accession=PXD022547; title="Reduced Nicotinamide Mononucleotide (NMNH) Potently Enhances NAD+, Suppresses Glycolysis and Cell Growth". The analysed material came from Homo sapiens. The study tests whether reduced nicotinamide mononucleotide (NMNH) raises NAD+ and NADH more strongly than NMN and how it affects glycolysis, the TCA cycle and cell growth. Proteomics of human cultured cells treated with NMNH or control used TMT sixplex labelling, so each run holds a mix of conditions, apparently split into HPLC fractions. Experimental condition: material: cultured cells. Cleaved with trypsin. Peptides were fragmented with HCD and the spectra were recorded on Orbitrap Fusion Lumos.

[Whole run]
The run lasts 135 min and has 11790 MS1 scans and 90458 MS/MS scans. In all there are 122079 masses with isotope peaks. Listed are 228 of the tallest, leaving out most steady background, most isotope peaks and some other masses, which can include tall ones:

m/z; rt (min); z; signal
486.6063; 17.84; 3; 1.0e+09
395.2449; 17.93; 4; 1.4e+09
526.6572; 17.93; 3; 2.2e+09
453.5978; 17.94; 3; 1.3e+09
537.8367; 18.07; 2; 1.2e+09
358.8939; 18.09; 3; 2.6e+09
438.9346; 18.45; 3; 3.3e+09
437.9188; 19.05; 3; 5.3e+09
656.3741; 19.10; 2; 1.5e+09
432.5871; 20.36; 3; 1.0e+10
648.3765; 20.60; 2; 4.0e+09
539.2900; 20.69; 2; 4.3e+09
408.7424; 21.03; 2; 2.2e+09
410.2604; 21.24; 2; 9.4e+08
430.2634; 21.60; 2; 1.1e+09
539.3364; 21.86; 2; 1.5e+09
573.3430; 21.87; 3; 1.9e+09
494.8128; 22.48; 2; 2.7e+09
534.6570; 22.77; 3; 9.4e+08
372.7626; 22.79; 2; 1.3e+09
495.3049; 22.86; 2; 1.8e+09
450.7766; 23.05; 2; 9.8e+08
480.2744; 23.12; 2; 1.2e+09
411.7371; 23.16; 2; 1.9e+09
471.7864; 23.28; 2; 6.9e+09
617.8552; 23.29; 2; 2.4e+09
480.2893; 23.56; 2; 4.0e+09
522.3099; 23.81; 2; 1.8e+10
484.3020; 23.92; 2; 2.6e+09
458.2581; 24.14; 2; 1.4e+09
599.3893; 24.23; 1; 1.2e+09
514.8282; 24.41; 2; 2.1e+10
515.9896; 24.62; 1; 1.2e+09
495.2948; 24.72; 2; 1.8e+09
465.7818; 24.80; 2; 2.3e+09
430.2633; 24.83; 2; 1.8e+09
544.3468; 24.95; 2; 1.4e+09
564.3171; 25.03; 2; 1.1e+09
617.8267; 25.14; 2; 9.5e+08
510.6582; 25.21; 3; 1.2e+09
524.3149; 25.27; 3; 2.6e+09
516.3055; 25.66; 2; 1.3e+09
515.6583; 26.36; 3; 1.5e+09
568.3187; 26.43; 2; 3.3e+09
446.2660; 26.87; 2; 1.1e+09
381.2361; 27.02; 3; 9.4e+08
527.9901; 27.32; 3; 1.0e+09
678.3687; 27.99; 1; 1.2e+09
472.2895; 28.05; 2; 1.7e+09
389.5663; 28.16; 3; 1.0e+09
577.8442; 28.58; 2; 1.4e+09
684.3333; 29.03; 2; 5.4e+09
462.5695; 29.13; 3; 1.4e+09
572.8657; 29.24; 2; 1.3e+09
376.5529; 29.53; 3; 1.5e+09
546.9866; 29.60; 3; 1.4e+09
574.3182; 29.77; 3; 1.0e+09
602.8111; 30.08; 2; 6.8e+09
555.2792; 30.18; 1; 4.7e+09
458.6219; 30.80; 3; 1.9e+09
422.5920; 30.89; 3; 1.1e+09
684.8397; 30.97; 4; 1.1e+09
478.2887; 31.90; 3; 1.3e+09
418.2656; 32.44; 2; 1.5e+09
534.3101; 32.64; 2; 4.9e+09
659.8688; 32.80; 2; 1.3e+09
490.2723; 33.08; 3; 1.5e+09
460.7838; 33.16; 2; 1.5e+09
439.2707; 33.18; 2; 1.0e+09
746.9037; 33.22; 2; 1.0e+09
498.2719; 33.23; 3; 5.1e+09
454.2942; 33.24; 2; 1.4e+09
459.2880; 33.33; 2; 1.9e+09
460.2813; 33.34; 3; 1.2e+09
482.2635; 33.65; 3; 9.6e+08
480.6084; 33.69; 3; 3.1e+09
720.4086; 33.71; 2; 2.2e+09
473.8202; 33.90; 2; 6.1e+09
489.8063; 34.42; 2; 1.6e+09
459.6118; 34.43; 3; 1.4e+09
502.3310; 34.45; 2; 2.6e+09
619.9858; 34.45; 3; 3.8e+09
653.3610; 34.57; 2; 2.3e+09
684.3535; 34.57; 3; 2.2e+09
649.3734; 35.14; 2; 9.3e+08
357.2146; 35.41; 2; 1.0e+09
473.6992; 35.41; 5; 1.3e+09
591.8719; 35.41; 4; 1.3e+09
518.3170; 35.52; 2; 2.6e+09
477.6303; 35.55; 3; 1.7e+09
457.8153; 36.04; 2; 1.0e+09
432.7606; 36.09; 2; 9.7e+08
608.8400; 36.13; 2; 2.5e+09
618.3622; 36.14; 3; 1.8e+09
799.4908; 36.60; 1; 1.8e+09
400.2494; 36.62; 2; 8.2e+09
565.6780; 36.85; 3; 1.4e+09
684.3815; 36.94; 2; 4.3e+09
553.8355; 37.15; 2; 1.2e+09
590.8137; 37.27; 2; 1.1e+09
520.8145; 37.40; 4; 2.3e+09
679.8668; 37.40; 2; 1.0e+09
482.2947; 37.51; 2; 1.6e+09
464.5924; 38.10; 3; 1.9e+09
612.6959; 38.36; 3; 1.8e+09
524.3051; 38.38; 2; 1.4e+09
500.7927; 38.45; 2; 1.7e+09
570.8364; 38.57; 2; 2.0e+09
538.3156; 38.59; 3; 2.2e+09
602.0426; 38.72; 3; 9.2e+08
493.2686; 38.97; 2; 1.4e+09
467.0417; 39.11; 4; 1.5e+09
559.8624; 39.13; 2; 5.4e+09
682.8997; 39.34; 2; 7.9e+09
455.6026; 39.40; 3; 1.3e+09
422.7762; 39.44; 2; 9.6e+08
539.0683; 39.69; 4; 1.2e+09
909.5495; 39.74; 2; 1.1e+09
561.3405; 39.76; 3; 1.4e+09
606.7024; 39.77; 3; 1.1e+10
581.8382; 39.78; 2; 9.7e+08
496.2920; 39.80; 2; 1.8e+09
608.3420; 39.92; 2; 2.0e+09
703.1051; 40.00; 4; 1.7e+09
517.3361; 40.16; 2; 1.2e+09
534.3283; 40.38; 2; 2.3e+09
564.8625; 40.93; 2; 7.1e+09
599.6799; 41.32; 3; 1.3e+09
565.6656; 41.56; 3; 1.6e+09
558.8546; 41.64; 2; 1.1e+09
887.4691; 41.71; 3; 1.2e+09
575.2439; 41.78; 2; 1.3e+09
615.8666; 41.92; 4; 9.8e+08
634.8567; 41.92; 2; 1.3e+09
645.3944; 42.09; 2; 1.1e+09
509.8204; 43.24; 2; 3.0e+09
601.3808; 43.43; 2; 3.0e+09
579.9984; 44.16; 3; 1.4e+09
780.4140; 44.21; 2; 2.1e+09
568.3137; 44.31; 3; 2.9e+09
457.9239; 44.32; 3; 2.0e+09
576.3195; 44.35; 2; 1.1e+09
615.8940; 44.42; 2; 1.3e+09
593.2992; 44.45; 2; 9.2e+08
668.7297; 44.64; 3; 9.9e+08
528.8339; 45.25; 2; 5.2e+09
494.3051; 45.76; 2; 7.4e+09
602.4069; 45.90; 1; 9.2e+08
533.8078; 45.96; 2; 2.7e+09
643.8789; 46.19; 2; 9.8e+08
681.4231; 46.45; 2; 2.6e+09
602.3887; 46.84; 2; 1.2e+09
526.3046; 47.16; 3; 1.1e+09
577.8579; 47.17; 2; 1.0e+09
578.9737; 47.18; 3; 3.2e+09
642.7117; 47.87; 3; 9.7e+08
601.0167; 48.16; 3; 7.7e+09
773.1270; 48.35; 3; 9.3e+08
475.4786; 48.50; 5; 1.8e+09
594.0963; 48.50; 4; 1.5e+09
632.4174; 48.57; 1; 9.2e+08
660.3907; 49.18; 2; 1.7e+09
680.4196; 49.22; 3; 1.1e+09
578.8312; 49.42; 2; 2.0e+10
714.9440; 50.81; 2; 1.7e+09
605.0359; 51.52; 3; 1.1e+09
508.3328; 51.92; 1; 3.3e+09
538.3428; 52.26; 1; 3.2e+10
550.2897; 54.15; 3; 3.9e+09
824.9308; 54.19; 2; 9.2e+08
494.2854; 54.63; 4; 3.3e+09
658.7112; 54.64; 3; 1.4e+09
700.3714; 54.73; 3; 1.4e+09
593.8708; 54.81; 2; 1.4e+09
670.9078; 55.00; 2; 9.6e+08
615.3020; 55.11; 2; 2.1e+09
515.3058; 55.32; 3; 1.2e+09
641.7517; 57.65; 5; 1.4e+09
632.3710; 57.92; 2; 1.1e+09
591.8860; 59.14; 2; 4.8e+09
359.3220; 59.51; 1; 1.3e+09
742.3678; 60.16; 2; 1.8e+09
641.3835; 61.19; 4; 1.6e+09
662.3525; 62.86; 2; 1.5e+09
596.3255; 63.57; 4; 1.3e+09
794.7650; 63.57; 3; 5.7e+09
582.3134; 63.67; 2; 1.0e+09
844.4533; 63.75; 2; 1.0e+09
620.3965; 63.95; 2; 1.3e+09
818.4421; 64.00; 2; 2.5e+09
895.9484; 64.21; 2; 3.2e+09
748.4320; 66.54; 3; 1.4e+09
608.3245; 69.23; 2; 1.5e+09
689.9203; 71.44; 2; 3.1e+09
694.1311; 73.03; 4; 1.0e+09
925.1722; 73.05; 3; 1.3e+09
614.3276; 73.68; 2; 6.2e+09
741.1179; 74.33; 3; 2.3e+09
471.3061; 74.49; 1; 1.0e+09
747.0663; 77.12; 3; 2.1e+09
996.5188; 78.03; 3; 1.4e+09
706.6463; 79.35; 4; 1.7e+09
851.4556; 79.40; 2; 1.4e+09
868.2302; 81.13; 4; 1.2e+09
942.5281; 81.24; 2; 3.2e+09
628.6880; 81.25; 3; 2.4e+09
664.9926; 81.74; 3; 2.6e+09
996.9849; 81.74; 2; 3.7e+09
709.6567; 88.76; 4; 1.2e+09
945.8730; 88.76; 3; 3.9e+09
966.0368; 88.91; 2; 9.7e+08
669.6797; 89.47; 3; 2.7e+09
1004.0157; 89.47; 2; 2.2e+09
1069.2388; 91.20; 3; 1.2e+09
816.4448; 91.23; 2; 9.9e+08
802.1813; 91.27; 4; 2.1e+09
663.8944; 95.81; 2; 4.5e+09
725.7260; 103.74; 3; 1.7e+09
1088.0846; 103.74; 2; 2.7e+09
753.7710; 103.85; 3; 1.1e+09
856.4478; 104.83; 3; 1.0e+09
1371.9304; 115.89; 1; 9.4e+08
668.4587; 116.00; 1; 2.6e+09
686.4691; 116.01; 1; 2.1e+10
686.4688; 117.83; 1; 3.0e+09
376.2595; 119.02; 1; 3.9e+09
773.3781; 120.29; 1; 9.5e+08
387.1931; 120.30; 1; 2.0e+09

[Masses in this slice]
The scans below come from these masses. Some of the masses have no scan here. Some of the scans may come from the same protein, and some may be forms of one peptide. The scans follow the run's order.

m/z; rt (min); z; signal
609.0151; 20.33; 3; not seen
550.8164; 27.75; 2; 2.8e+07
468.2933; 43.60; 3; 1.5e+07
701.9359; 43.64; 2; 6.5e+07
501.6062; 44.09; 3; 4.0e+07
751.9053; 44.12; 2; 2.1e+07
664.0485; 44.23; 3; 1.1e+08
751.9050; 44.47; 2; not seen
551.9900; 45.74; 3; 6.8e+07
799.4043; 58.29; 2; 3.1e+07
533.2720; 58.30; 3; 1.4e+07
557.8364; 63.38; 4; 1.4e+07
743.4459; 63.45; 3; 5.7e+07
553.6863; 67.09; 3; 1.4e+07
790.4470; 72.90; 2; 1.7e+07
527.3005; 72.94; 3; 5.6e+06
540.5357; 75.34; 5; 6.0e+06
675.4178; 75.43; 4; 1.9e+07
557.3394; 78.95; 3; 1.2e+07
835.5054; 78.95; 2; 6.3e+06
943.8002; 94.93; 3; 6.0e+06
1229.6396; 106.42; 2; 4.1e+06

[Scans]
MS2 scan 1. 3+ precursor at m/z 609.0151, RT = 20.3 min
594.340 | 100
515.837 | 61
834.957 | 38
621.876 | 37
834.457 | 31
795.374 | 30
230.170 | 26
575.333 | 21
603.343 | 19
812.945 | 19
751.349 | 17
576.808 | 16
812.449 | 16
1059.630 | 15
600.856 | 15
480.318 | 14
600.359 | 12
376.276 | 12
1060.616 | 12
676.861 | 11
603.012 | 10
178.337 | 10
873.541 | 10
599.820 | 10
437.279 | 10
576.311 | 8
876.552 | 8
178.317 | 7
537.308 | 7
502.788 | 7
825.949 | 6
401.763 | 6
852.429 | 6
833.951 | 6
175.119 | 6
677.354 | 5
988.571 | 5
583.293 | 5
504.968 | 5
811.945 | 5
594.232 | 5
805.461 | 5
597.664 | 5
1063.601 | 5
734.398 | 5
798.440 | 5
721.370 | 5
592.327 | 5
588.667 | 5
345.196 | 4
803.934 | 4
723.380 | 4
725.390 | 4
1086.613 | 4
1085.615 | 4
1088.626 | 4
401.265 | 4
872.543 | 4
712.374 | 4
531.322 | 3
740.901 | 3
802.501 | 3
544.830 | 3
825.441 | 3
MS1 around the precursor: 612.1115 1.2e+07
Rank 1: TPNNRPDAPK[TMT6plex]EK[TMT6plex]
How sure: 0.55
Next best: other (prob. 0.45)
Source protein: U3 small nucleolar RNA-associated protein 14 homolog A (UTP14A, Q9BVJ6) (or a close relative), if the peptide is right
Fragment annotation: 230.170 is cleaved tag | 376.276 is y1 | 480.318 is y4^2+ | 504.968 is y9^3+ | 515.837 is y5^2+ | 575.333 is y11^3+ | 583.293 is b5 | 603.012 is precursor-18^3+ | 603.343 is precursor-17^3+ | 621.876 is y7^2+ | 725.390 is b11^2+ | 795.374 is b7 | 805.461 is y10-17^2+

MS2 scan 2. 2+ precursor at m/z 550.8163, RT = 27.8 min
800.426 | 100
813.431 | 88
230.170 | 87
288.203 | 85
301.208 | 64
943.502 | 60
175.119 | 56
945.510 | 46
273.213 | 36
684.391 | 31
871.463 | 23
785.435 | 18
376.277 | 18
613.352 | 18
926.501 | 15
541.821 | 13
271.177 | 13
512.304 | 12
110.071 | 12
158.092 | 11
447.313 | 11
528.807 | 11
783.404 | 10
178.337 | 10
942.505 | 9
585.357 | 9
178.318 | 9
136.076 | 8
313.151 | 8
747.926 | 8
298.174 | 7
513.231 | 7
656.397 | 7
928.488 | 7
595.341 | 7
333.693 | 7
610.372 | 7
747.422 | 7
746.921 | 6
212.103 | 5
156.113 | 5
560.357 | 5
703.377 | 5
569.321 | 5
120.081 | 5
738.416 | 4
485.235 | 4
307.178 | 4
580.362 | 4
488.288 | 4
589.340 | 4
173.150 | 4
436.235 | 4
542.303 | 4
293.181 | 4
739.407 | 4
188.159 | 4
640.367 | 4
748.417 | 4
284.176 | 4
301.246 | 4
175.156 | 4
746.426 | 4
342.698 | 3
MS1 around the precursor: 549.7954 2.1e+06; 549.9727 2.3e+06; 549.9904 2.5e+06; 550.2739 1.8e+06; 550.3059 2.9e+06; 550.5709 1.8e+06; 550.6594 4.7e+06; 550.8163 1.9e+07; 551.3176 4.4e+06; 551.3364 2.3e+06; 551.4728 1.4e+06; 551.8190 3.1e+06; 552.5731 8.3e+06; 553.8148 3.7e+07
Rank 1: [TMT6plex]-APNTAELR
How sure: 0.99
Source protein: Proto-oncogene c-Rel (REL, Q04864)
Fragment annotation: 158.092 is y1-17 | 175.119 is y1 | 212.103 is int(PN) | 230.170 is cleaved tag | 271.177 is y2-17 | 273.213 is a1 | 288.203 is y2 | 301.208 is b1 | 313.151 is int(PNT) | 488.288 is y4 | 512.304 is b3 | 513.231 is int(PNTAE) | 542.303 is precursor-17^2+ | 585.357 is a4 | 595.341 is b4-18 | 613.352 is b4 | 656.397 is a5 | 684.391 is b5 | 703.377 is y6 | 783.404 is y7-17 | 785.435 is a6 | 800.426 is y7 | 813.431 is b6

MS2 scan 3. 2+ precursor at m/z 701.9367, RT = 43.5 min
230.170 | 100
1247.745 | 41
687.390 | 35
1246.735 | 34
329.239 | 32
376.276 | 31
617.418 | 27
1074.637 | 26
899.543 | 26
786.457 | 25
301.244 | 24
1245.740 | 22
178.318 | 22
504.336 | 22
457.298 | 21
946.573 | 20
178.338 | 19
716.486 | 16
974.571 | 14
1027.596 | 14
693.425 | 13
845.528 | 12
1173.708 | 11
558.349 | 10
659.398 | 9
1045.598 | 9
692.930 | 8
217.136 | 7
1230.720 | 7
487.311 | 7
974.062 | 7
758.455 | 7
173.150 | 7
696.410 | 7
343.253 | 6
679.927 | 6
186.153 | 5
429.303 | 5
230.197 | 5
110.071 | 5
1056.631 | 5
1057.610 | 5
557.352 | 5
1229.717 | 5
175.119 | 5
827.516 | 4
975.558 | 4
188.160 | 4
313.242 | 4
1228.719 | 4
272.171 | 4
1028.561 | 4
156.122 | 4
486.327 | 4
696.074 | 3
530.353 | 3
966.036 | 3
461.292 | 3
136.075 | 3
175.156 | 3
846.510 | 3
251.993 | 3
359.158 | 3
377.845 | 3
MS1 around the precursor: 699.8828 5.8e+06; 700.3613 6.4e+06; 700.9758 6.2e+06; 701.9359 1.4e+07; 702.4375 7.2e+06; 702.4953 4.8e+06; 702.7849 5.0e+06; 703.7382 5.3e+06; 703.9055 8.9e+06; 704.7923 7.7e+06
Rank 1: [TMT6plex]-VQTEVLQK[TMT6plex]
How sure: 0.99
Source protein: Probable rRNA-processing protein EBP2 (EBNA1BP2, Q99848)
Fragment annotation: 230.170 is cleaved tag | 301.244 is a1 | 329.239 is b1 | 359.158 is int(QTE) | 376.276 is y1 | 429.303 is a2 | 457.298 is b2 | 486.327 is y2-18 | 487.311 is y2-17 | 504.336 is y2 | 530.353 is a3 | 558.349 is b3 | 617.418 is y3 | 659.398 is a4 | 687.390 is b4 | 692.930 is precursor-18^2+ | 693.425 is precursor-17^2+ | 716.486 is y4 | 786.457 is b5 | 827.516 is y5-18 | 845.528 is y5 | 899.543 is b6 | 946.573 is y6 | 1027.596 is b7 | 1056.631 is y7-18 | 1057.610 is y7-17 | 1074.637 is y7

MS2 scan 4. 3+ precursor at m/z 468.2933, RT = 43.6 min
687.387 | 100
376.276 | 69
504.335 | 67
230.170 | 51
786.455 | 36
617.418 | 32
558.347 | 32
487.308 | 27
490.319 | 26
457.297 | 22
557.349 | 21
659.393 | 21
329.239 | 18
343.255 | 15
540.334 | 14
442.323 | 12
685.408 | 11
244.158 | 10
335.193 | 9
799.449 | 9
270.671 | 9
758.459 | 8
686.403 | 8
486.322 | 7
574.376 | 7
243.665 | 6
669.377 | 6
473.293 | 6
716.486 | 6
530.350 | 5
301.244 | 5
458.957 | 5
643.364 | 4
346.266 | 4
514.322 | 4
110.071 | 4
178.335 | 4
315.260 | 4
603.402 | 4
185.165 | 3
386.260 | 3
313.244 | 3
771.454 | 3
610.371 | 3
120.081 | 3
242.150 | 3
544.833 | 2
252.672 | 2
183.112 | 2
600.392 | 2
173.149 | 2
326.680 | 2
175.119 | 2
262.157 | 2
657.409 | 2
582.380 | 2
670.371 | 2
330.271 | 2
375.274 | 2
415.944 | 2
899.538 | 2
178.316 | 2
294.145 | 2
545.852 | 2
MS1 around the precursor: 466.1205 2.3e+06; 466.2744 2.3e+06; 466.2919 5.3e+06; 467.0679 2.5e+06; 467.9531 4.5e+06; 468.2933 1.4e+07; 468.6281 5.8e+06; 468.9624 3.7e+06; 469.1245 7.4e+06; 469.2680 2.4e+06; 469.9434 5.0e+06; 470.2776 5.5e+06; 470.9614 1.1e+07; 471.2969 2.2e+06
Same neutral mass as scan 3, in a different charge state and at about the same time. Recurring here: that scan's b3, b4, b5, b6, y1, y2, y3 and y4.
Rank 1: [TMT6plex]-VQTEVLQK[TMT6plex]
How sure: 0.99
Source protein: Probable rRNA-processing protein EBP2 (EBNA1BP2, Q99848)
Fragment annotation: 230.170 is cleaved tag | 242.150 is int(LQ) | 244.158 is y2-17^2+ | 252.672 is y2^2+ | 301.244 is a1 | 329.239 is b1 | 376.276 is y1 | 457.297 is b2 | 486.322 is y2-18 | 487.308 is y2-17 | 504.335 is y2 | 530.350 is a3 | 540.334 is b3-18 | 558.347 is b3 | 600.392 is y3-17 | 617.418 is y3 | 659.393 is a4 | 669.377 is b4-18 | 687.387 is b4 | 716.486 is y4 | 758.459 is a5 | 786.455 is b5 | 899.538 is b6

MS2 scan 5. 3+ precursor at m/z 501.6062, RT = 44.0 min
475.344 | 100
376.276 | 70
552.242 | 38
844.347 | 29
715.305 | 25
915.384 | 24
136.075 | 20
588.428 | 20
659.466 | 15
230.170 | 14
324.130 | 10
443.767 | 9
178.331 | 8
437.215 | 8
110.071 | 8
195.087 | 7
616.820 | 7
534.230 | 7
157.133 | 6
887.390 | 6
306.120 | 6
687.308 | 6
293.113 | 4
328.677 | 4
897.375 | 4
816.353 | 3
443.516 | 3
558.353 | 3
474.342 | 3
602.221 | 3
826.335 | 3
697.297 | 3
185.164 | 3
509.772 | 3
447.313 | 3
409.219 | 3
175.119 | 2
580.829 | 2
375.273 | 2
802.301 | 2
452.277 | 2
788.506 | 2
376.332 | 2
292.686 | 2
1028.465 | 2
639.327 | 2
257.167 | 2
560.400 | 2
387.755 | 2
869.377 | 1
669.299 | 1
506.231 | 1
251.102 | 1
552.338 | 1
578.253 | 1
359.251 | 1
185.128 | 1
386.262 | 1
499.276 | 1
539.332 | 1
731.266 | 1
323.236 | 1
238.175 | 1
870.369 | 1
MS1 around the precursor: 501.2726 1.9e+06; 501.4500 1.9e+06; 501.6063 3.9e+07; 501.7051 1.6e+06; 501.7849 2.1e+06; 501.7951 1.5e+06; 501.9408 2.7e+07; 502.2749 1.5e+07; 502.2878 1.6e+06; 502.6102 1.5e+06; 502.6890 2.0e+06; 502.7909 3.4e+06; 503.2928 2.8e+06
Rank 1: HGEIDYEAIVK[TMT6plex]
How sure: 0.99
Source protein: 26S proteasome regulatory subunit 10B (PSMC6, P62333)
Fragment annotation: 110.071 is imm(H) | 136.075 is imm(Y) | 157.133 is int(AI-28) | 185.128 is int(AI) | 195.087 is b2 | 230.170 is cleaved tag | 238.175 is y2^2+ | 293.113 is int(YE) | 306.120 is b3-18 | 324.130 is b3 | 359.251 is y1-17 | 376.276 is y1 | 409.219 is a4 | 437.215 is b4 | 475.344 is y2 | 534.230 is b5-18 | 552.242 is b5 | 588.428 is y3 | 659.466 is y4 | 687.308 is a6 | 697.297 is b6-18 | 715.305 is b6 | 788.506 is y5 | 816.353 is a7 | 826.335 is b7-18 | 844.347 is b7 | 887.390 is a8 | 897.375 is b8-18 | 915.384 is b8 | 1028.465 is b9

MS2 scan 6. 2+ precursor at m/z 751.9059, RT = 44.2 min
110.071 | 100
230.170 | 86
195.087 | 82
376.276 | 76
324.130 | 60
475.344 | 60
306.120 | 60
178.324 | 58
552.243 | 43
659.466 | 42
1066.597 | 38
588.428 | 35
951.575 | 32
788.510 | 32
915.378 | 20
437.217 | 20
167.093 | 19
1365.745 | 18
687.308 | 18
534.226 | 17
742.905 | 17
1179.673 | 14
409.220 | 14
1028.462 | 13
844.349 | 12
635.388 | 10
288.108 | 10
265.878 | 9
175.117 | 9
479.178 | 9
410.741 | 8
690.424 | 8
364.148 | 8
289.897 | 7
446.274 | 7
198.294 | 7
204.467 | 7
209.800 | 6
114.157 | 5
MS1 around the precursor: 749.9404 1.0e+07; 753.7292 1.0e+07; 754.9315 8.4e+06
The same neutral mass as scan 5, in a different charge state and at about the same time. The peaks in common include that scan's b7, b8, b9, y1, y2, y3, y4 and y5.
Rank 1: HGEIDYEAIVK[TMT6plex]
How sure: 0.99
Source protein: 26S proteasome regulatory subunit 10B (PSMC6, P62333)
Fragment annotation: 110.071 is imm(H) | 167.093 is a2 | 195.087 is b2 | 230.170 is cleaved tag | 306.120 is b3-18 | 324.130 is b3 | 364.148 is int(YEA) | 376.276 is y1 | 409.220 is a4 | 437.217 is b4 | 475.344 is y2 | 479.178 is int(DYEA) | 534.226 is b5-18 | 552.243 is b5 | 588.428 is y3 | 659.466 is y4 | 742.905 is precursor-18^2+ | 788.510 is y5 | 844.349 is b7 | 915.378 is b8 | 951.575 is y6 | 1028.462 is b9 | 1066.597 is y7 | 1179.673 is y8 | 1365.745 is y10

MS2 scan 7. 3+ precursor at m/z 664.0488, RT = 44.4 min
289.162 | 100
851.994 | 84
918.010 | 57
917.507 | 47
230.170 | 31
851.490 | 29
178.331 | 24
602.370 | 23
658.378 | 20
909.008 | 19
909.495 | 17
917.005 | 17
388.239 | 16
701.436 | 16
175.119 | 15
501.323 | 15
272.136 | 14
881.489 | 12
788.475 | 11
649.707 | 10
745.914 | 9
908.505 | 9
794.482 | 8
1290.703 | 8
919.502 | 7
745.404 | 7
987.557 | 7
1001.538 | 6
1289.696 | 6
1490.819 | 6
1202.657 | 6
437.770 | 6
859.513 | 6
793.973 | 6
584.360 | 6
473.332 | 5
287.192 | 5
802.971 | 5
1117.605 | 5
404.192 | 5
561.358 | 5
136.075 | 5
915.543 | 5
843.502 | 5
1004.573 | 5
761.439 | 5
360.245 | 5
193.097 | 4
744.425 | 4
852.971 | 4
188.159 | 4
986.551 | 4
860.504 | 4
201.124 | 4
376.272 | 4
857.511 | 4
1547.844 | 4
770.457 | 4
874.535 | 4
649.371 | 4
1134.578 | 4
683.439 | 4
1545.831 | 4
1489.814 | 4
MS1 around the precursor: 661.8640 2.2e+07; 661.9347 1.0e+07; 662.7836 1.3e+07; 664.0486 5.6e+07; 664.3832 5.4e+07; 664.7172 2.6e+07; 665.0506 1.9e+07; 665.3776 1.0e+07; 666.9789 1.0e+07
Rank 1: [TMT6plex]-GTITVSAQELK[TMT6plex]DNR
How sure: 0.99
Source protein: Copine-1 (CPNE1, Q99829)
Fragment annotation: 175.119 is y1 | 201.124 is int(TV) | 230.170 is cleaved tag | 272.136 is y2-17 | 287.192 is b1 | 289.162 is y2 | 360.245 is a2 | 388.239 is b2 | 404.192 is y3 | 437.770 is y5^2+ | 473.332 is a3 | 501.323 is b3 | 584.360 is b4-18 | 602.370 is b4 | 658.378 is precursor-17^3+ | 683.439 is b5-18 | 701.436 is b5 | 744.425 is y4-17 | 745.404 is y11^2+ | 761.439 is y4 | 770.457 is b6-18 | 788.475 is b6 | 793.973 is b11^2+ | 794.482 is b11^2+ isotope | 851.490 is b12^2+ | 857.511 is y5-17 | 859.513 is b7 | 874.535 is y5 | 908.505 is b13^2+ | 909.008 is b13^2+ isotope | 986.551 is y6-17 | 987.557 is b8 | 1202.657 is y8 | 1289.696 is y9 | 1290.703 is y9 isotope | 1489.814 is y11 | 1490.819 is y11 isotope

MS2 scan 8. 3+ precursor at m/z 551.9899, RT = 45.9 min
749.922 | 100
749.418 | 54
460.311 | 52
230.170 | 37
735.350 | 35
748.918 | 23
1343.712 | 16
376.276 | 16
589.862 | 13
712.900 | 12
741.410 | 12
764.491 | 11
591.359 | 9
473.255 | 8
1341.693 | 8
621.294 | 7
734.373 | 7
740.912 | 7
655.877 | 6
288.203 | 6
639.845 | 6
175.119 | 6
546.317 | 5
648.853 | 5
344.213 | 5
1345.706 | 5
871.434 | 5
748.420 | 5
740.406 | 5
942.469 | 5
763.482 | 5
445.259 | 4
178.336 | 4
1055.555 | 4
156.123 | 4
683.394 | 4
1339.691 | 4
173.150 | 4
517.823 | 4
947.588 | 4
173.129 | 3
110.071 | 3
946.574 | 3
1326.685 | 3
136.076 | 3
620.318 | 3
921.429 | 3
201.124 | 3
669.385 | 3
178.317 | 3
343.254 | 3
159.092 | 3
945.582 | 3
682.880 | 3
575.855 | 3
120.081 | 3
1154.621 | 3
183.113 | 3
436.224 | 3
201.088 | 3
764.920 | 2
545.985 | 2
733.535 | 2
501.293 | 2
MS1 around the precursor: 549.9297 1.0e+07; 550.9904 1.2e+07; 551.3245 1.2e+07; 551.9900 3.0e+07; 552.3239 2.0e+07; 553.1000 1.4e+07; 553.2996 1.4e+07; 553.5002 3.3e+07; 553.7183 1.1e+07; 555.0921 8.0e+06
Rank 1: [TMT6plex]-NEFDWK[TMT6plex]K[TMT6plex]
How sure: 0.99
Source protein: Epoxide hydrolase 1 (EPHX1, P07099)
Fragment annotation: 120.081 is imm(F) | 159.092 is imm(W) | 230.170 is cleaved tag | 344.213 is b1 | 376.276 is y1 | 445.259 is a2 | 460.311 is y3^2+ | 473.255 is b2 | 517.823 is y4^2+ | 545.985 is precursor-18^3+ | 546.317 is precursor-17^3+ | 591.359 is y5^2+ | 620.318 is b3 | 639.845 is b6^2+ | 655.877 is y6^2+ | 733.535 is y2 | 735.350 is b4 | 921.429 is b5

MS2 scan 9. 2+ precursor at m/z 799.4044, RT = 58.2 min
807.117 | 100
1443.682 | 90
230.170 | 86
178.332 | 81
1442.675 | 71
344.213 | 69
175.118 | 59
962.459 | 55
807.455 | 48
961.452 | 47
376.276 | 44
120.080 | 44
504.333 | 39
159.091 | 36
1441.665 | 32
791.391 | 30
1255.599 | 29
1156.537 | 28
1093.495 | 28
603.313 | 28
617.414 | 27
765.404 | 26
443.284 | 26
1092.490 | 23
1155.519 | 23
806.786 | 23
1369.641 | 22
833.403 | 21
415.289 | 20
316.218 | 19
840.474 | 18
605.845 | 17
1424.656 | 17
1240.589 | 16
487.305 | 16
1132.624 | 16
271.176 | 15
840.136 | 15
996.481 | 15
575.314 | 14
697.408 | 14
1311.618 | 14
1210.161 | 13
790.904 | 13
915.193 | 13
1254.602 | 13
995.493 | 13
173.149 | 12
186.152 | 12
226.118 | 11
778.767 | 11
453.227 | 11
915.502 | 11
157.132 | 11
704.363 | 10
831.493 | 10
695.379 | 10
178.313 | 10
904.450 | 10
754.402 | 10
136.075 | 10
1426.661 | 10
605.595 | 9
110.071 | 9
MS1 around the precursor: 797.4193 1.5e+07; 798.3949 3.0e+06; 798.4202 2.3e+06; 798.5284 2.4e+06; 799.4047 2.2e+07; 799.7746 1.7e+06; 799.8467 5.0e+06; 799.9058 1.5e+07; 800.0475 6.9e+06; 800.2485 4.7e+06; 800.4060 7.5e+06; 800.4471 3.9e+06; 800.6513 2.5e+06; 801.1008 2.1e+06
Rank 1: [TMT6plex]-NVC[Carbamidomethyl]TEAGMFAIR
How sure: 0.99
Source protein: 26S proteasome regulatory subunit 10B (PSMC6, P62333)
Fragment annotation: 120.080 is imm(F) | 175.118 is y1 | 230.170 is cleaved tag | 271.176 is y2-17 | 316.218 is a1 | 344.213 is b1 | 415.289 is a2 | 443.284 is b2 | 575.314 is a3 | 603.313 is b3 | 704.363 is b4 | 765.404 is y7 | 790.904 is precursor-17^2+ | 833.403 is b5 | 904.450 is b6 | 961.452 is b7 | 962.459 is b7 isotope | 995.493 is y9 | 1092.490 is b8 | 1093.495 is b8 isotope | 1155.519 is y10 | 1254.602 is y11

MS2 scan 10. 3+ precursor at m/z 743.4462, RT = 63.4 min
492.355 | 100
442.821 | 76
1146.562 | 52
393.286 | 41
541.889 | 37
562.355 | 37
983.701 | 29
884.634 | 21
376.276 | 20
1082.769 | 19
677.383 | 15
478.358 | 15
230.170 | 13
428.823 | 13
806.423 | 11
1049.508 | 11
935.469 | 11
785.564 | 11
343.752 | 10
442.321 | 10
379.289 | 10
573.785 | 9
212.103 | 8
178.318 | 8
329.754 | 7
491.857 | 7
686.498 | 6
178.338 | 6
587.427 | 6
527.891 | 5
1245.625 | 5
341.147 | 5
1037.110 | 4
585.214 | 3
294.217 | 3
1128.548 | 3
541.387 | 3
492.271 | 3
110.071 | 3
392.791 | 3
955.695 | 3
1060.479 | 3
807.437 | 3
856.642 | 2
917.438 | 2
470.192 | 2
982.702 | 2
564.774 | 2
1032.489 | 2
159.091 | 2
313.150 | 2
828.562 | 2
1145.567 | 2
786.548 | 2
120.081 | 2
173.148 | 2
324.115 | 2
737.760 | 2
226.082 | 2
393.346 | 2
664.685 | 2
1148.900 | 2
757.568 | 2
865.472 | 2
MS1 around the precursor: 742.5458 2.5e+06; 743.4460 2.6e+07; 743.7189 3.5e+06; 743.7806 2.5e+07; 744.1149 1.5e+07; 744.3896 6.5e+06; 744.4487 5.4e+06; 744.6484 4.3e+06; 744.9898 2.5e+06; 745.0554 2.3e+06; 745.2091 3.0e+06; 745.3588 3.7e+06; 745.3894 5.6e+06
Rank 1: [TMT6plex]-K[TMT6plex]VVVVVPNEEDWK[TMT6plex]
How sure: 0.99
Source protein: Heterogeneous nuclear ribonucleoprotein U-like protein 2 (HNRNPUL2, Q1KMD3)
Fragment annotation: 159.091 is imm(W) | 212.103 is int(PN) | 230.170 is cleaved tag | 294.217 is b1^2+ | 341.147 is int(PNE) | 343.752 is b2^2+ | 376.276 is y1 | 393.286 is b3^2+ | 442.821 is b4^2+ | 492.355 is b5^2+ | 541.889 is b6^2+ | 562.355 is y2 | 564.774 is y7-18^2+ | 573.785 is y7^2+ | 585.214 is int(PNEED) | 587.427 is b1 | 677.383 is y3 | 686.498 is b2 | 757.568 is a3 | 785.564 is b3 | 806.423 is y4 | 856.642 is a4 | 884.634 is b4 | 935.469 is y5 | 983.701 is b5 | 1032.489 is y6-17 | 1049.508 is y6 | 1082.769 is b6 | 1128.548 is y7-18 | 1146.562 is y7 | 1245.625 is y8

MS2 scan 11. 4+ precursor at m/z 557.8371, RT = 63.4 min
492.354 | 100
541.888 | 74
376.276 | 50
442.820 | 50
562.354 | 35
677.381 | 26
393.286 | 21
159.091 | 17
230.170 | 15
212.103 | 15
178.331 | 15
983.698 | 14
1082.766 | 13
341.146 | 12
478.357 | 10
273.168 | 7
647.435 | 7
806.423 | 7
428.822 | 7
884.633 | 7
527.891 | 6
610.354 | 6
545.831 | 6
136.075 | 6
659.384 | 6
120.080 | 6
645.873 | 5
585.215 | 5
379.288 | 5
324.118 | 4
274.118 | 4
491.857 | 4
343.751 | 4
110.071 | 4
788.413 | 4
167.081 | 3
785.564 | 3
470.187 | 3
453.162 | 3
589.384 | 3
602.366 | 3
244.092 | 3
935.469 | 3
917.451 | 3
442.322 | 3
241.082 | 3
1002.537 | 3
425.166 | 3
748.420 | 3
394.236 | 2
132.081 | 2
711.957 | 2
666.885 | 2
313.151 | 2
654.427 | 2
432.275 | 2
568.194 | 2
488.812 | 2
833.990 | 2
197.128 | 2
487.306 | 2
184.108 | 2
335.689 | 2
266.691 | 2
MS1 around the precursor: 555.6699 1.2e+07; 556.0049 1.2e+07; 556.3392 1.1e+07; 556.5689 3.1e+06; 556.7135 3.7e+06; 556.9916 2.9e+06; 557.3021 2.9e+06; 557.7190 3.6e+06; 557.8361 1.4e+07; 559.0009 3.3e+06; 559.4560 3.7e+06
The same neutral mass as scan 10, in a different charge state and at about the same time. Recurring here: that scan's b5^2+, b6, b6^2+, y1, y2, y3, y4 and y5.
Rank 1: [TMT6plex]-K[TMT6plex]VVVVVPNEEDWK[TMT6plex]
How sure: 0.99
Source protein: Heterogeneous nuclear ribonucleoprotein U-like protein 2 (HNRNPUL2, Q1KMD3)
Fragment annotation: 159.091 is imm(W) | 184.108 is int(PN-28) | 197.128 is int(VP) | 212.103 is int(PN) | 230.170 is cleaved tag | 244.092 is int(NE) | 273.168 is y2-17^2+ | 341.146 is int(PNE) | 343.751 is b2^2+ | 376.276 is y1 | 393.286 is b3^2+ | 442.820 is b4^2+ | 470.187 is int(PNEE) | 492.354 is b5^2+ | 541.888 is b6^2+ | 562.354 is y2 | 585.215 is int(PNEED) | 647.435 is b8^2+ | 677.381 is y3 | 711.957 is b9^2+ | 785.564 is b3 | 788.413 is y4-18 | 806.423 is y4 | 833.990 is b11^2+ | 884.633 is b4 | 917.451 is y5-18 | 935.469 is y5 | 983.698 is b5 | 1082.766 is b6

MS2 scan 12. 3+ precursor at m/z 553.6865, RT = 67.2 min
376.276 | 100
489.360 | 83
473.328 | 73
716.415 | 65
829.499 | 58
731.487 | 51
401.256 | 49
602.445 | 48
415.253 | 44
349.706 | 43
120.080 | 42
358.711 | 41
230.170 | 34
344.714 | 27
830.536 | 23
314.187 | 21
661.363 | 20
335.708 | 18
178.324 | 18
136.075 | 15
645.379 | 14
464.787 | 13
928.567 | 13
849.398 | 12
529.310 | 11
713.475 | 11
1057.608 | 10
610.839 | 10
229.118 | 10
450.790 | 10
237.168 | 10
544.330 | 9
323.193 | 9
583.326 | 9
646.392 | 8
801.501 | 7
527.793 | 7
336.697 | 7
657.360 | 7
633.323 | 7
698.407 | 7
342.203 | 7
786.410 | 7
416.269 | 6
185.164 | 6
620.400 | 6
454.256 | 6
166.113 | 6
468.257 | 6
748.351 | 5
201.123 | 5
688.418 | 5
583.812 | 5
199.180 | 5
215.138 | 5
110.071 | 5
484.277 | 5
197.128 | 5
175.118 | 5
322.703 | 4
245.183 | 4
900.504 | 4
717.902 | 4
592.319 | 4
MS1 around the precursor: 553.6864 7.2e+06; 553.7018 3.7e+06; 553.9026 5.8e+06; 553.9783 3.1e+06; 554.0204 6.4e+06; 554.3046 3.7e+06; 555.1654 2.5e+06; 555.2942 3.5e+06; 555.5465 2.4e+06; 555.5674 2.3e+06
Rank 1: [TMT6plex]-EFPLLLDIIK[TMT6plex]
How sure: 0.95
Source protein: Leucine-rich repeat transmembrane protein CCDC168 (CCDC168, Q8NDH2)
Fragment annotation: 120.080 is imm(F) | 230.170 is cleaved tag | 245.183 is y2^2+ | 342.203 is int(LLD) | 376.276 is y1 | 489.360 is y2 | 602.445 is y3 | 688.418 is a4 | 698.407 is b4-18 | 716.415 is b4 | 801.501 is a5 | 829.499 is b5 | 1057.608 is b7

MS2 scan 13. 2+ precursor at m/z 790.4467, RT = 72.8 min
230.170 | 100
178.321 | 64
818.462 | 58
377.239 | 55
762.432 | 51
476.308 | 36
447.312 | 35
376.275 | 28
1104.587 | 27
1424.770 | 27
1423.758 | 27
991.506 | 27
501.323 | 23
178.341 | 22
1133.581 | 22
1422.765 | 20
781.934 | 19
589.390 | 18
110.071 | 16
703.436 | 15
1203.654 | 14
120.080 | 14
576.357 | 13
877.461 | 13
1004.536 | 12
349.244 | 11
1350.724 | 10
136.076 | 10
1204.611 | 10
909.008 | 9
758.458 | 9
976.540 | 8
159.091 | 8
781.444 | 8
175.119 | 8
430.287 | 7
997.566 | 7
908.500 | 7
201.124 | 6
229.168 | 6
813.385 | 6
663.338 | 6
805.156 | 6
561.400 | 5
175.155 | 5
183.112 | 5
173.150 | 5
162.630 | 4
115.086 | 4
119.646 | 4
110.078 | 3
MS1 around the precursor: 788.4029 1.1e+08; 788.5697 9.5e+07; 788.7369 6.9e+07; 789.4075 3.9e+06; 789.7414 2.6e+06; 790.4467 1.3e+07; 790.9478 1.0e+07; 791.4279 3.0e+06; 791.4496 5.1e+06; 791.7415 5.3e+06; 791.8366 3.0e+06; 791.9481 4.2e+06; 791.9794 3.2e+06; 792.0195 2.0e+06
Rank 1: [TMT6plex]-FVLNDWEAK[TMT6plex]
How sure: 0.99
Source protein: Proto-oncogene c-Rel (REL, Q04864)
Fragment annotation: 120.080 is imm(F) | 159.091 is imm(W) | 230.170 is cleaved tag | 349.244 is a1 | 376.275 is y1 | 377.239 is b1 | 430.287 is y2-17 | 447.312 is y2 | 476.308 is b2 | 561.400 is a3 | 576.357 is y3 | 589.390 is b3 | 703.436 is b4 | 762.432 is y4 | 781.444 is precursor-18^2+ | 781.934 is precursor-17^2+ | 818.462 is b5 | 877.461 is y5 | 976.540 is a6 | 991.506 is y6 | 1004.536 is b6 | 1104.587 is y7 | 1133.581 is b7 | 1203.654 is y8 | 1204.611 is b8

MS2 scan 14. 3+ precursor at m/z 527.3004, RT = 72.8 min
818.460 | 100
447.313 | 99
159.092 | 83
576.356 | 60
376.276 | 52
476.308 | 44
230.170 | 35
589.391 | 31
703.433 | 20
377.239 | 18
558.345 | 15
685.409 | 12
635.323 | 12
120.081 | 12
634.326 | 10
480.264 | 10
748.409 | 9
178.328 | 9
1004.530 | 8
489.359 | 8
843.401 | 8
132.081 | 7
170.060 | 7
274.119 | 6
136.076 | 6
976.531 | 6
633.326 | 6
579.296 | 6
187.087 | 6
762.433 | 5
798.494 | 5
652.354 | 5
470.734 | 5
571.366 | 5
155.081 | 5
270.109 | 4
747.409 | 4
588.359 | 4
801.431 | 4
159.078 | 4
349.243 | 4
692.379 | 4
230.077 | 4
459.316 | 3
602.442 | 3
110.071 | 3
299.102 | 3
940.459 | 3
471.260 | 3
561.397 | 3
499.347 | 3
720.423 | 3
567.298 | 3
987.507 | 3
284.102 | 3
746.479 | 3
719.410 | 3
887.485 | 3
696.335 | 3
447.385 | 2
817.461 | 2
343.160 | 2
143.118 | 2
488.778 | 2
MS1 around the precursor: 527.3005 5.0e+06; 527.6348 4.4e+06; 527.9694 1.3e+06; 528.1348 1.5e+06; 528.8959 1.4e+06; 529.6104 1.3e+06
The same neutral mass as scan 13, at another charge and at about the same time. The peaks in common include scan 13's b2, b3, b4, b5, y1, y2, y3 and y4.
Rank 1: [TMT6plex]-FVLNDWEAK[TMT6plex]
How sure: 0.99
Source protein: Proto-oncogene c-Rel (REL, Q04864)
Fragment annotation: 120.081 is imm(F) | 159.092 is imm(W) | 230.077 is int(ND) | 230.170 is cleaved tag | 343.160 is int(LND) | 349.243 is a1 | 376.276 is y1 | 377.239 is b1 | 447.313 is y2 | 476.308 is b2 | 558.345 is y3-18 | 561.397 is a3 | 576.356 is y3 | 589.391 is b3 | 703.433 is b4 | 762.433 is y4 | 801.431 is b5-17 | 818.460 is b5 | 987.507 is b6-17

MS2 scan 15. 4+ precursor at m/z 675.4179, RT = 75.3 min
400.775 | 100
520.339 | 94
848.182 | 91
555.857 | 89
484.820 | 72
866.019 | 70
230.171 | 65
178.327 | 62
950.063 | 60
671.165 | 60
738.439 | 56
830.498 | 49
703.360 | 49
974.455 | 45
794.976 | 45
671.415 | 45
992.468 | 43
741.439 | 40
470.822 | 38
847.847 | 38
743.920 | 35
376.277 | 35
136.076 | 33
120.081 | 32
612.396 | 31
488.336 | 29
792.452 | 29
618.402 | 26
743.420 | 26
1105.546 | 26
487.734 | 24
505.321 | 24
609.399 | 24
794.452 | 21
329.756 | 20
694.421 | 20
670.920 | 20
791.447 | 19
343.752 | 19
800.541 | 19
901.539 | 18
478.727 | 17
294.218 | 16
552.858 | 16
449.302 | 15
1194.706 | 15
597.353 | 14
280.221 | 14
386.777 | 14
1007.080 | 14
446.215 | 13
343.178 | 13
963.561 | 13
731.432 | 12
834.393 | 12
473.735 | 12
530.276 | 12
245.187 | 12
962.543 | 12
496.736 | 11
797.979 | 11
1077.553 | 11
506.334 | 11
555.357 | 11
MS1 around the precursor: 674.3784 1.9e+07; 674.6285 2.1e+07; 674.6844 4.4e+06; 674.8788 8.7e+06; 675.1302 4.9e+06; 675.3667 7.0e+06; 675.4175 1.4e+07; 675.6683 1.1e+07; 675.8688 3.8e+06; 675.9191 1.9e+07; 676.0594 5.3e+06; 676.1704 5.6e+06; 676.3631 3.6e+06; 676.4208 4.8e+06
Rank 1: [TMT6plex]-K[TMT6plex]VNPAAALEELEK[TMT6plex]IEK[TMT6plex]
How sure: 0.99
Source protein: U3 small nucleolar RNA-associated protein 14 homolog A (UTP14A, Q9BVJ6)
Fragment annotation: 230.171 is cleaved tag | 294.218 is b1^2+ | 343.752 is b2^2+ | 376.277 is y1 | 400.775 is b3^2+ | 449.302 is b4^2+ | 484.820 is b5^2+ | 488.336 is y4^2+ | 505.321 is y2 | 520.339 is b6^2+ | 552.858 is y5^2+ | 555.857 is b7^2+ | 609.399 is y6^2+ | 612.396 is b8^2+ | 618.402 is y3 | 670.920 is precursor-18^4+ | 671.165 is precursor-17^4+ | 671.415 is precursor-17^4+ isotope | 694.421 is b13^3+ | 738.439 is y8^2+ | 741.439 is b10^2+ | 794.976 is y9^2+ | 797.979 is b11^2+ | 800.541 is b3 | 830.498 is y10^2+ | 866.019 is y11^2+ | 901.539 is y12^2+ | 950.063 is y13^2+ | 1007.080 is y14^2+

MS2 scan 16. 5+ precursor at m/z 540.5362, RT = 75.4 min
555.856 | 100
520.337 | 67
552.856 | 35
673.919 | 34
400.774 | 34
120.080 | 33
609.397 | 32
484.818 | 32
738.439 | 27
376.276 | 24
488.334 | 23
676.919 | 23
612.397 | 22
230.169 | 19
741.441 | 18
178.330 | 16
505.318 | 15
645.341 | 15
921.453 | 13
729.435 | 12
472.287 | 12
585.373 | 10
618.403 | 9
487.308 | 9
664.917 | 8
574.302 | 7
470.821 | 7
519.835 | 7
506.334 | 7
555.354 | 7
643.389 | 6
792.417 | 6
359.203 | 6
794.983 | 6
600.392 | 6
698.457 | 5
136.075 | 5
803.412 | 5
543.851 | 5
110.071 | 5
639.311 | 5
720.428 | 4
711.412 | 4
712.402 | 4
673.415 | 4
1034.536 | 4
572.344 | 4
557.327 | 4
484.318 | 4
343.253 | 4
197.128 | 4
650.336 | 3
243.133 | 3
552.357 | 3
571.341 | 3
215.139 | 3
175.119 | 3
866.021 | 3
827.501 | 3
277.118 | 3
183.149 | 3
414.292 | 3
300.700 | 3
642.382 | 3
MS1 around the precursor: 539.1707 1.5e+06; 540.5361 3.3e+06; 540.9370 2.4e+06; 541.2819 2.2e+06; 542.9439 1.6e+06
Same neutral mass as scan 15, in a different charge state and at about the same time. The peaks in common include scan 15's y2, y3, y4^2+, y5^2+, y6^2+, y8^2+, y9^2+ and y11^2+.
Rank 1: [TMT6plex]-K[TMT6plex]VNPAAALEELEK[TMT6plex]IEK[TMT6plex]
How sure: 0.99
Source protein: U3 small nucleolar RNA-associated protein 14 homolog A (UTP14A, Q9BVJ6)
Fragment annotation: 215.139 is int(LE-28) | 230.169 is cleaved tag | 243.133 is int(LE) | 300.700 is y3-18^2+ | 376.276 is y1 | 400.774 is b3^2+ | 484.818 is b5^2+ | 487.308 is y2-18 | 488.334 is y4^2+ | 505.318 is y2 | 520.337 is b6^2+ | 543.851 is y5-18^2+ | 552.856 is y5^2+ | 555.856 is b7^2+ | 600.392 is y3-18 | 609.397 is y6^2+ | 612.397 is b8^2+ | 618.403 is y3 | 664.917 is y7-18^2+ | 673.919 is y7^2+ | 676.919 is b9^2+ | 729.435 is y8-18^2+ | 738.439 is y8^2+ | 741.441 is b10^2+ | 794.983 is y9^2+ | 866.021 is y11^2+

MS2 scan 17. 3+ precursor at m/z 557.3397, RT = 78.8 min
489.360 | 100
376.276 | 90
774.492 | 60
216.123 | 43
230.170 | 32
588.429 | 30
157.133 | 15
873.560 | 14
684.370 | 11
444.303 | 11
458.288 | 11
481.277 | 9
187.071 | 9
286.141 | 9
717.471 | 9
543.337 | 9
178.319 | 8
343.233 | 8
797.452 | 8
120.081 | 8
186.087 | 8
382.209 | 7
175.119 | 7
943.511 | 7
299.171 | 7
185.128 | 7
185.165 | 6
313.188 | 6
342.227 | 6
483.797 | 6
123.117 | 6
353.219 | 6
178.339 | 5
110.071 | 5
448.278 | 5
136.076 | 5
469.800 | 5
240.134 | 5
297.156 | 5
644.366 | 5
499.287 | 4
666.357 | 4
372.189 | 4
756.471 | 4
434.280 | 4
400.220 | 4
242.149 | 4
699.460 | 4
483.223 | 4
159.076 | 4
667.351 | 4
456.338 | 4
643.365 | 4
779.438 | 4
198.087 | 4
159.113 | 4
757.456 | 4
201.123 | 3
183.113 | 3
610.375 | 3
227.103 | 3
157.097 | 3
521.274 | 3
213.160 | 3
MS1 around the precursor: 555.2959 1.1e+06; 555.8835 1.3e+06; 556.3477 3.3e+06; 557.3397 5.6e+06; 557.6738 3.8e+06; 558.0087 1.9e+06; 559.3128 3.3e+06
Rank 1: ALQSVGQIVGEVLK[TMT6plex]
How sure: 0.99
Source protein: 26S proteasome regulatory subunit 10B (PSMC6, P62333)
Fragment annotation: 157.097 is int(VG) | 157.133 is a2 | 159.076 is int(GE-28) | 185.128 is b2 | 185.165 is int(IV-28) | 186.087 is int(GQ) | 187.071 is int(GE) | 213.160 is int(IV) | 230.170 is cleaved tag | 242.149 is int(LQ) | 286.141 is int(VGE) | 299.171 is int(GQI) | 313.188 is b3 | 372.189 is int(QSVG) | 376.276 is y1 | 382.209 is b4-18 | 400.220 is b4 | 481.277 is b5-18 | 489.360 is y2 | 499.287 is b5 | 588.429 is y3 | 666.357 is b7-18 | 684.370 is b7 | 699.460 is y4-18 | 717.471 is y4 | 774.492 is y5 | 779.438 is b8-18 | 797.452 is b8 | 873.560 is y6

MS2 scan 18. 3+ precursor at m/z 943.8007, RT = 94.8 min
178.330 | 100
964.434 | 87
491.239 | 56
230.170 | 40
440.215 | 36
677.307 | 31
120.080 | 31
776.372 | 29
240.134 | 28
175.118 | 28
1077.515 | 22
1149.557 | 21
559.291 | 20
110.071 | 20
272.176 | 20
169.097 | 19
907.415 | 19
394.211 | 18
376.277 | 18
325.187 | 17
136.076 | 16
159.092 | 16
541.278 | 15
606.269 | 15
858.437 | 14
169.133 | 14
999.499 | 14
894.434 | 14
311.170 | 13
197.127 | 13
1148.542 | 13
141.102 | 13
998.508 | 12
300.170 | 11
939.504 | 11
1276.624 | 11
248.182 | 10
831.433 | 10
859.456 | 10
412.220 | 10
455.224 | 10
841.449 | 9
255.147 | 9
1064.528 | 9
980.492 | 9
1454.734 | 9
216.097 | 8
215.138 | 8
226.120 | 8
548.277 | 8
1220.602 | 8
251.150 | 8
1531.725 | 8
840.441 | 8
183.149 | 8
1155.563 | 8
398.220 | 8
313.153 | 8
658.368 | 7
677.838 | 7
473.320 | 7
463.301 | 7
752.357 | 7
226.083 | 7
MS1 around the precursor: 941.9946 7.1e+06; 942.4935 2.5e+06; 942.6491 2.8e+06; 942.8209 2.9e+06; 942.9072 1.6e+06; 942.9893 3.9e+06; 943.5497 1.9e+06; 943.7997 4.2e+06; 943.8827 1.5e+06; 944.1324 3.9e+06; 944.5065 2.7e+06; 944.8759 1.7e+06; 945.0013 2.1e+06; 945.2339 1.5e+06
Rank 1: none found

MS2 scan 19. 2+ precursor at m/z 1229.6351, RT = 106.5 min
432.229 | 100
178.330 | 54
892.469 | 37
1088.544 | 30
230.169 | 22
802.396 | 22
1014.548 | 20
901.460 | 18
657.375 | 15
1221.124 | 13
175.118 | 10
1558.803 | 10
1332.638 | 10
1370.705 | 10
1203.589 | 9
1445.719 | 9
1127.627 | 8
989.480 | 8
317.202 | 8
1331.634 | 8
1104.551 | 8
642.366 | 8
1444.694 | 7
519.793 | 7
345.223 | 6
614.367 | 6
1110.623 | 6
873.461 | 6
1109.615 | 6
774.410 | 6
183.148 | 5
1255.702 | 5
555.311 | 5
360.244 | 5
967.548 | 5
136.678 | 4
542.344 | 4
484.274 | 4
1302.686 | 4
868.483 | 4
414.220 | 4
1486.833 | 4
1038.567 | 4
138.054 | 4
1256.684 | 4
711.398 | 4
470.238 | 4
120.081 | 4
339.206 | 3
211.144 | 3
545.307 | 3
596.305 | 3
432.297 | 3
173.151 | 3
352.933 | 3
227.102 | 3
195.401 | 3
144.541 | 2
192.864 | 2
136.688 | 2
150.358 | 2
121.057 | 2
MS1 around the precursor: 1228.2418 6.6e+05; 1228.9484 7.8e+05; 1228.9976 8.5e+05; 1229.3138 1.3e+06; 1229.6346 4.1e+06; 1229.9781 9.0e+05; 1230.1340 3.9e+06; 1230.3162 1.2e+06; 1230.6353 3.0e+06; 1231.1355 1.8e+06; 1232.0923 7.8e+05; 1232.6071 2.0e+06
Rank 1: [TMT6plex]-SDPLC[Carbamidomethyl]VLLQDVGGGSWAELGR
How sure: 0.99
Source protein: Copine-1 (CPNE1, Q99829)
Fragment annotation: 175.118 is y1 | 183.148 is int(PL-28) | 211.144 is int(PL) | 230.169 is cleaved tag | 317.202 is b1 | 345.223 is y3 | 414.220 is b2-18 | 432.229 is b2 | 545.307 is y5 | 614.367 is a4 | 642.366 is b4 | 802.396 is b5 | 901.460 is b6 | 989.480 is y10 | 1014.548 is b7 | 1088.544 is y11 | 1109.615 is b8-18 | 1110.623 is b8-18 isotope | 1127.627 is b8 | 1203.589 is y12 | 1221.124 is precursor-17^2+ | 1255.702 is b9 | 1331.634 is y13 | 1332.638 is y13 isotope | 1370.705 is b10 | 1444.694 is y14

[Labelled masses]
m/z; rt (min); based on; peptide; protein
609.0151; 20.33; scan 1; TPNNRPDAPK[TMT6plex]EK[TMT6plex] (uncertain); UTP14A (or a close relative), if the peptide is right
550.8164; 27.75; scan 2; [TMT6plex]-APNTAELR; REL
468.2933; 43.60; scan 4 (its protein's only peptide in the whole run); [TMT6plex]-VQTEVLQK[TMT6plex]; EBNA1BP2 (rests on one peptide)
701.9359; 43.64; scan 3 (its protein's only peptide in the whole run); [TMT6plex]-VQTEVLQK[TMT6plex]; EBNA1BP2 (rests on one peptide)
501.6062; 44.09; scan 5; HGEIDYEAIVK[TMT6plex]; PSMC6
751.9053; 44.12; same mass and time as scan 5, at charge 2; HGEIDYEAIVK[TMT6plex]; PSMC6
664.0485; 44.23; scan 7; [TMT6plex]-GTITVSAQELK[TMT6plex]DNR; CPNE1
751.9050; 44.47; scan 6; HGEIDYEAIVK[TMT6plex]; PSMC6
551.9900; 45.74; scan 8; [TMT6plex]-NEFDWK[TMT6plex]K[TMT6plex]; EPHX1
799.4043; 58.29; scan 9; [TMT6plex]-NVC[Carbamidomethyl]TEAGMFAIR; PSMC6
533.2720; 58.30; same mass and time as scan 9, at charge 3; [TMT6plex]-NVC[Carbamidomethyl]TEAGMFAIR; PSMC6
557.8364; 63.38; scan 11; [TMT6plex]-K[TMT6plex]VVVVVPNEEDWK[TMT6plex]; HNRNPUL2
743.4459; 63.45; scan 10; [TMT6plex]-K[TMT6plex]VVVVVPNEEDWK[TMT6plex]; HNRNPUL2
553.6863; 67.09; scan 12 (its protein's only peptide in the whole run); [TMT6plex]-EFPLLLDIIK[TMT6plex]; CCDC168 (rests on one peptide)
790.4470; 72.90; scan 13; [TMT6plex]-FVLNDWEAK[TMT6plex]; REL
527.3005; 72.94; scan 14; [TMT6plex]-FVLNDWEAK[TMT6plex]; REL
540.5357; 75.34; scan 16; [TMT6plex]-K[TMT6plex]VNPAAALEELEK[TMT6plex]IEK[TMT6plex]; UTP14A
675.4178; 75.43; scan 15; [TMT6plex]-K[TMT6plex]VNPAAALEELEK[TMT6plex]IEK[TMT6plex]; UTP14A
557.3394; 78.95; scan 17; ALQSVGQIVGEVLK[TMT6plex]; PSMC6
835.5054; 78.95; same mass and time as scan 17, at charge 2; ALQSVGQIVGEVLK[TMT6plex]; PSMC6
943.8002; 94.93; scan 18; unknown; -
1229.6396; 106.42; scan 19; [TMT6plex]-SDPLC[Carbamidomethyl]VLLQDVGGGSWAELGR; CPNE1

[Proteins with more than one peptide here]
- Scans 2, 13 and 14: 2 peptides of Proto-oncogene c-Rel (REL, Q04864). These scans cover residues 180-187 and 220-228 of its 619 residues.
- Scans 5, 6, 9 and 17: 3 peptides of 26S proteasome regulatory subunit 10B (PSMC6, P62333). These scans cover residues 49-62, 323-333 and 345-356 of its 389 residues.
- Scans 7 and 19: 2 peptides of Copine-1 (CPNE1, Q99829). These scans cover residues 26-46 and 125-138 of its 537 residues.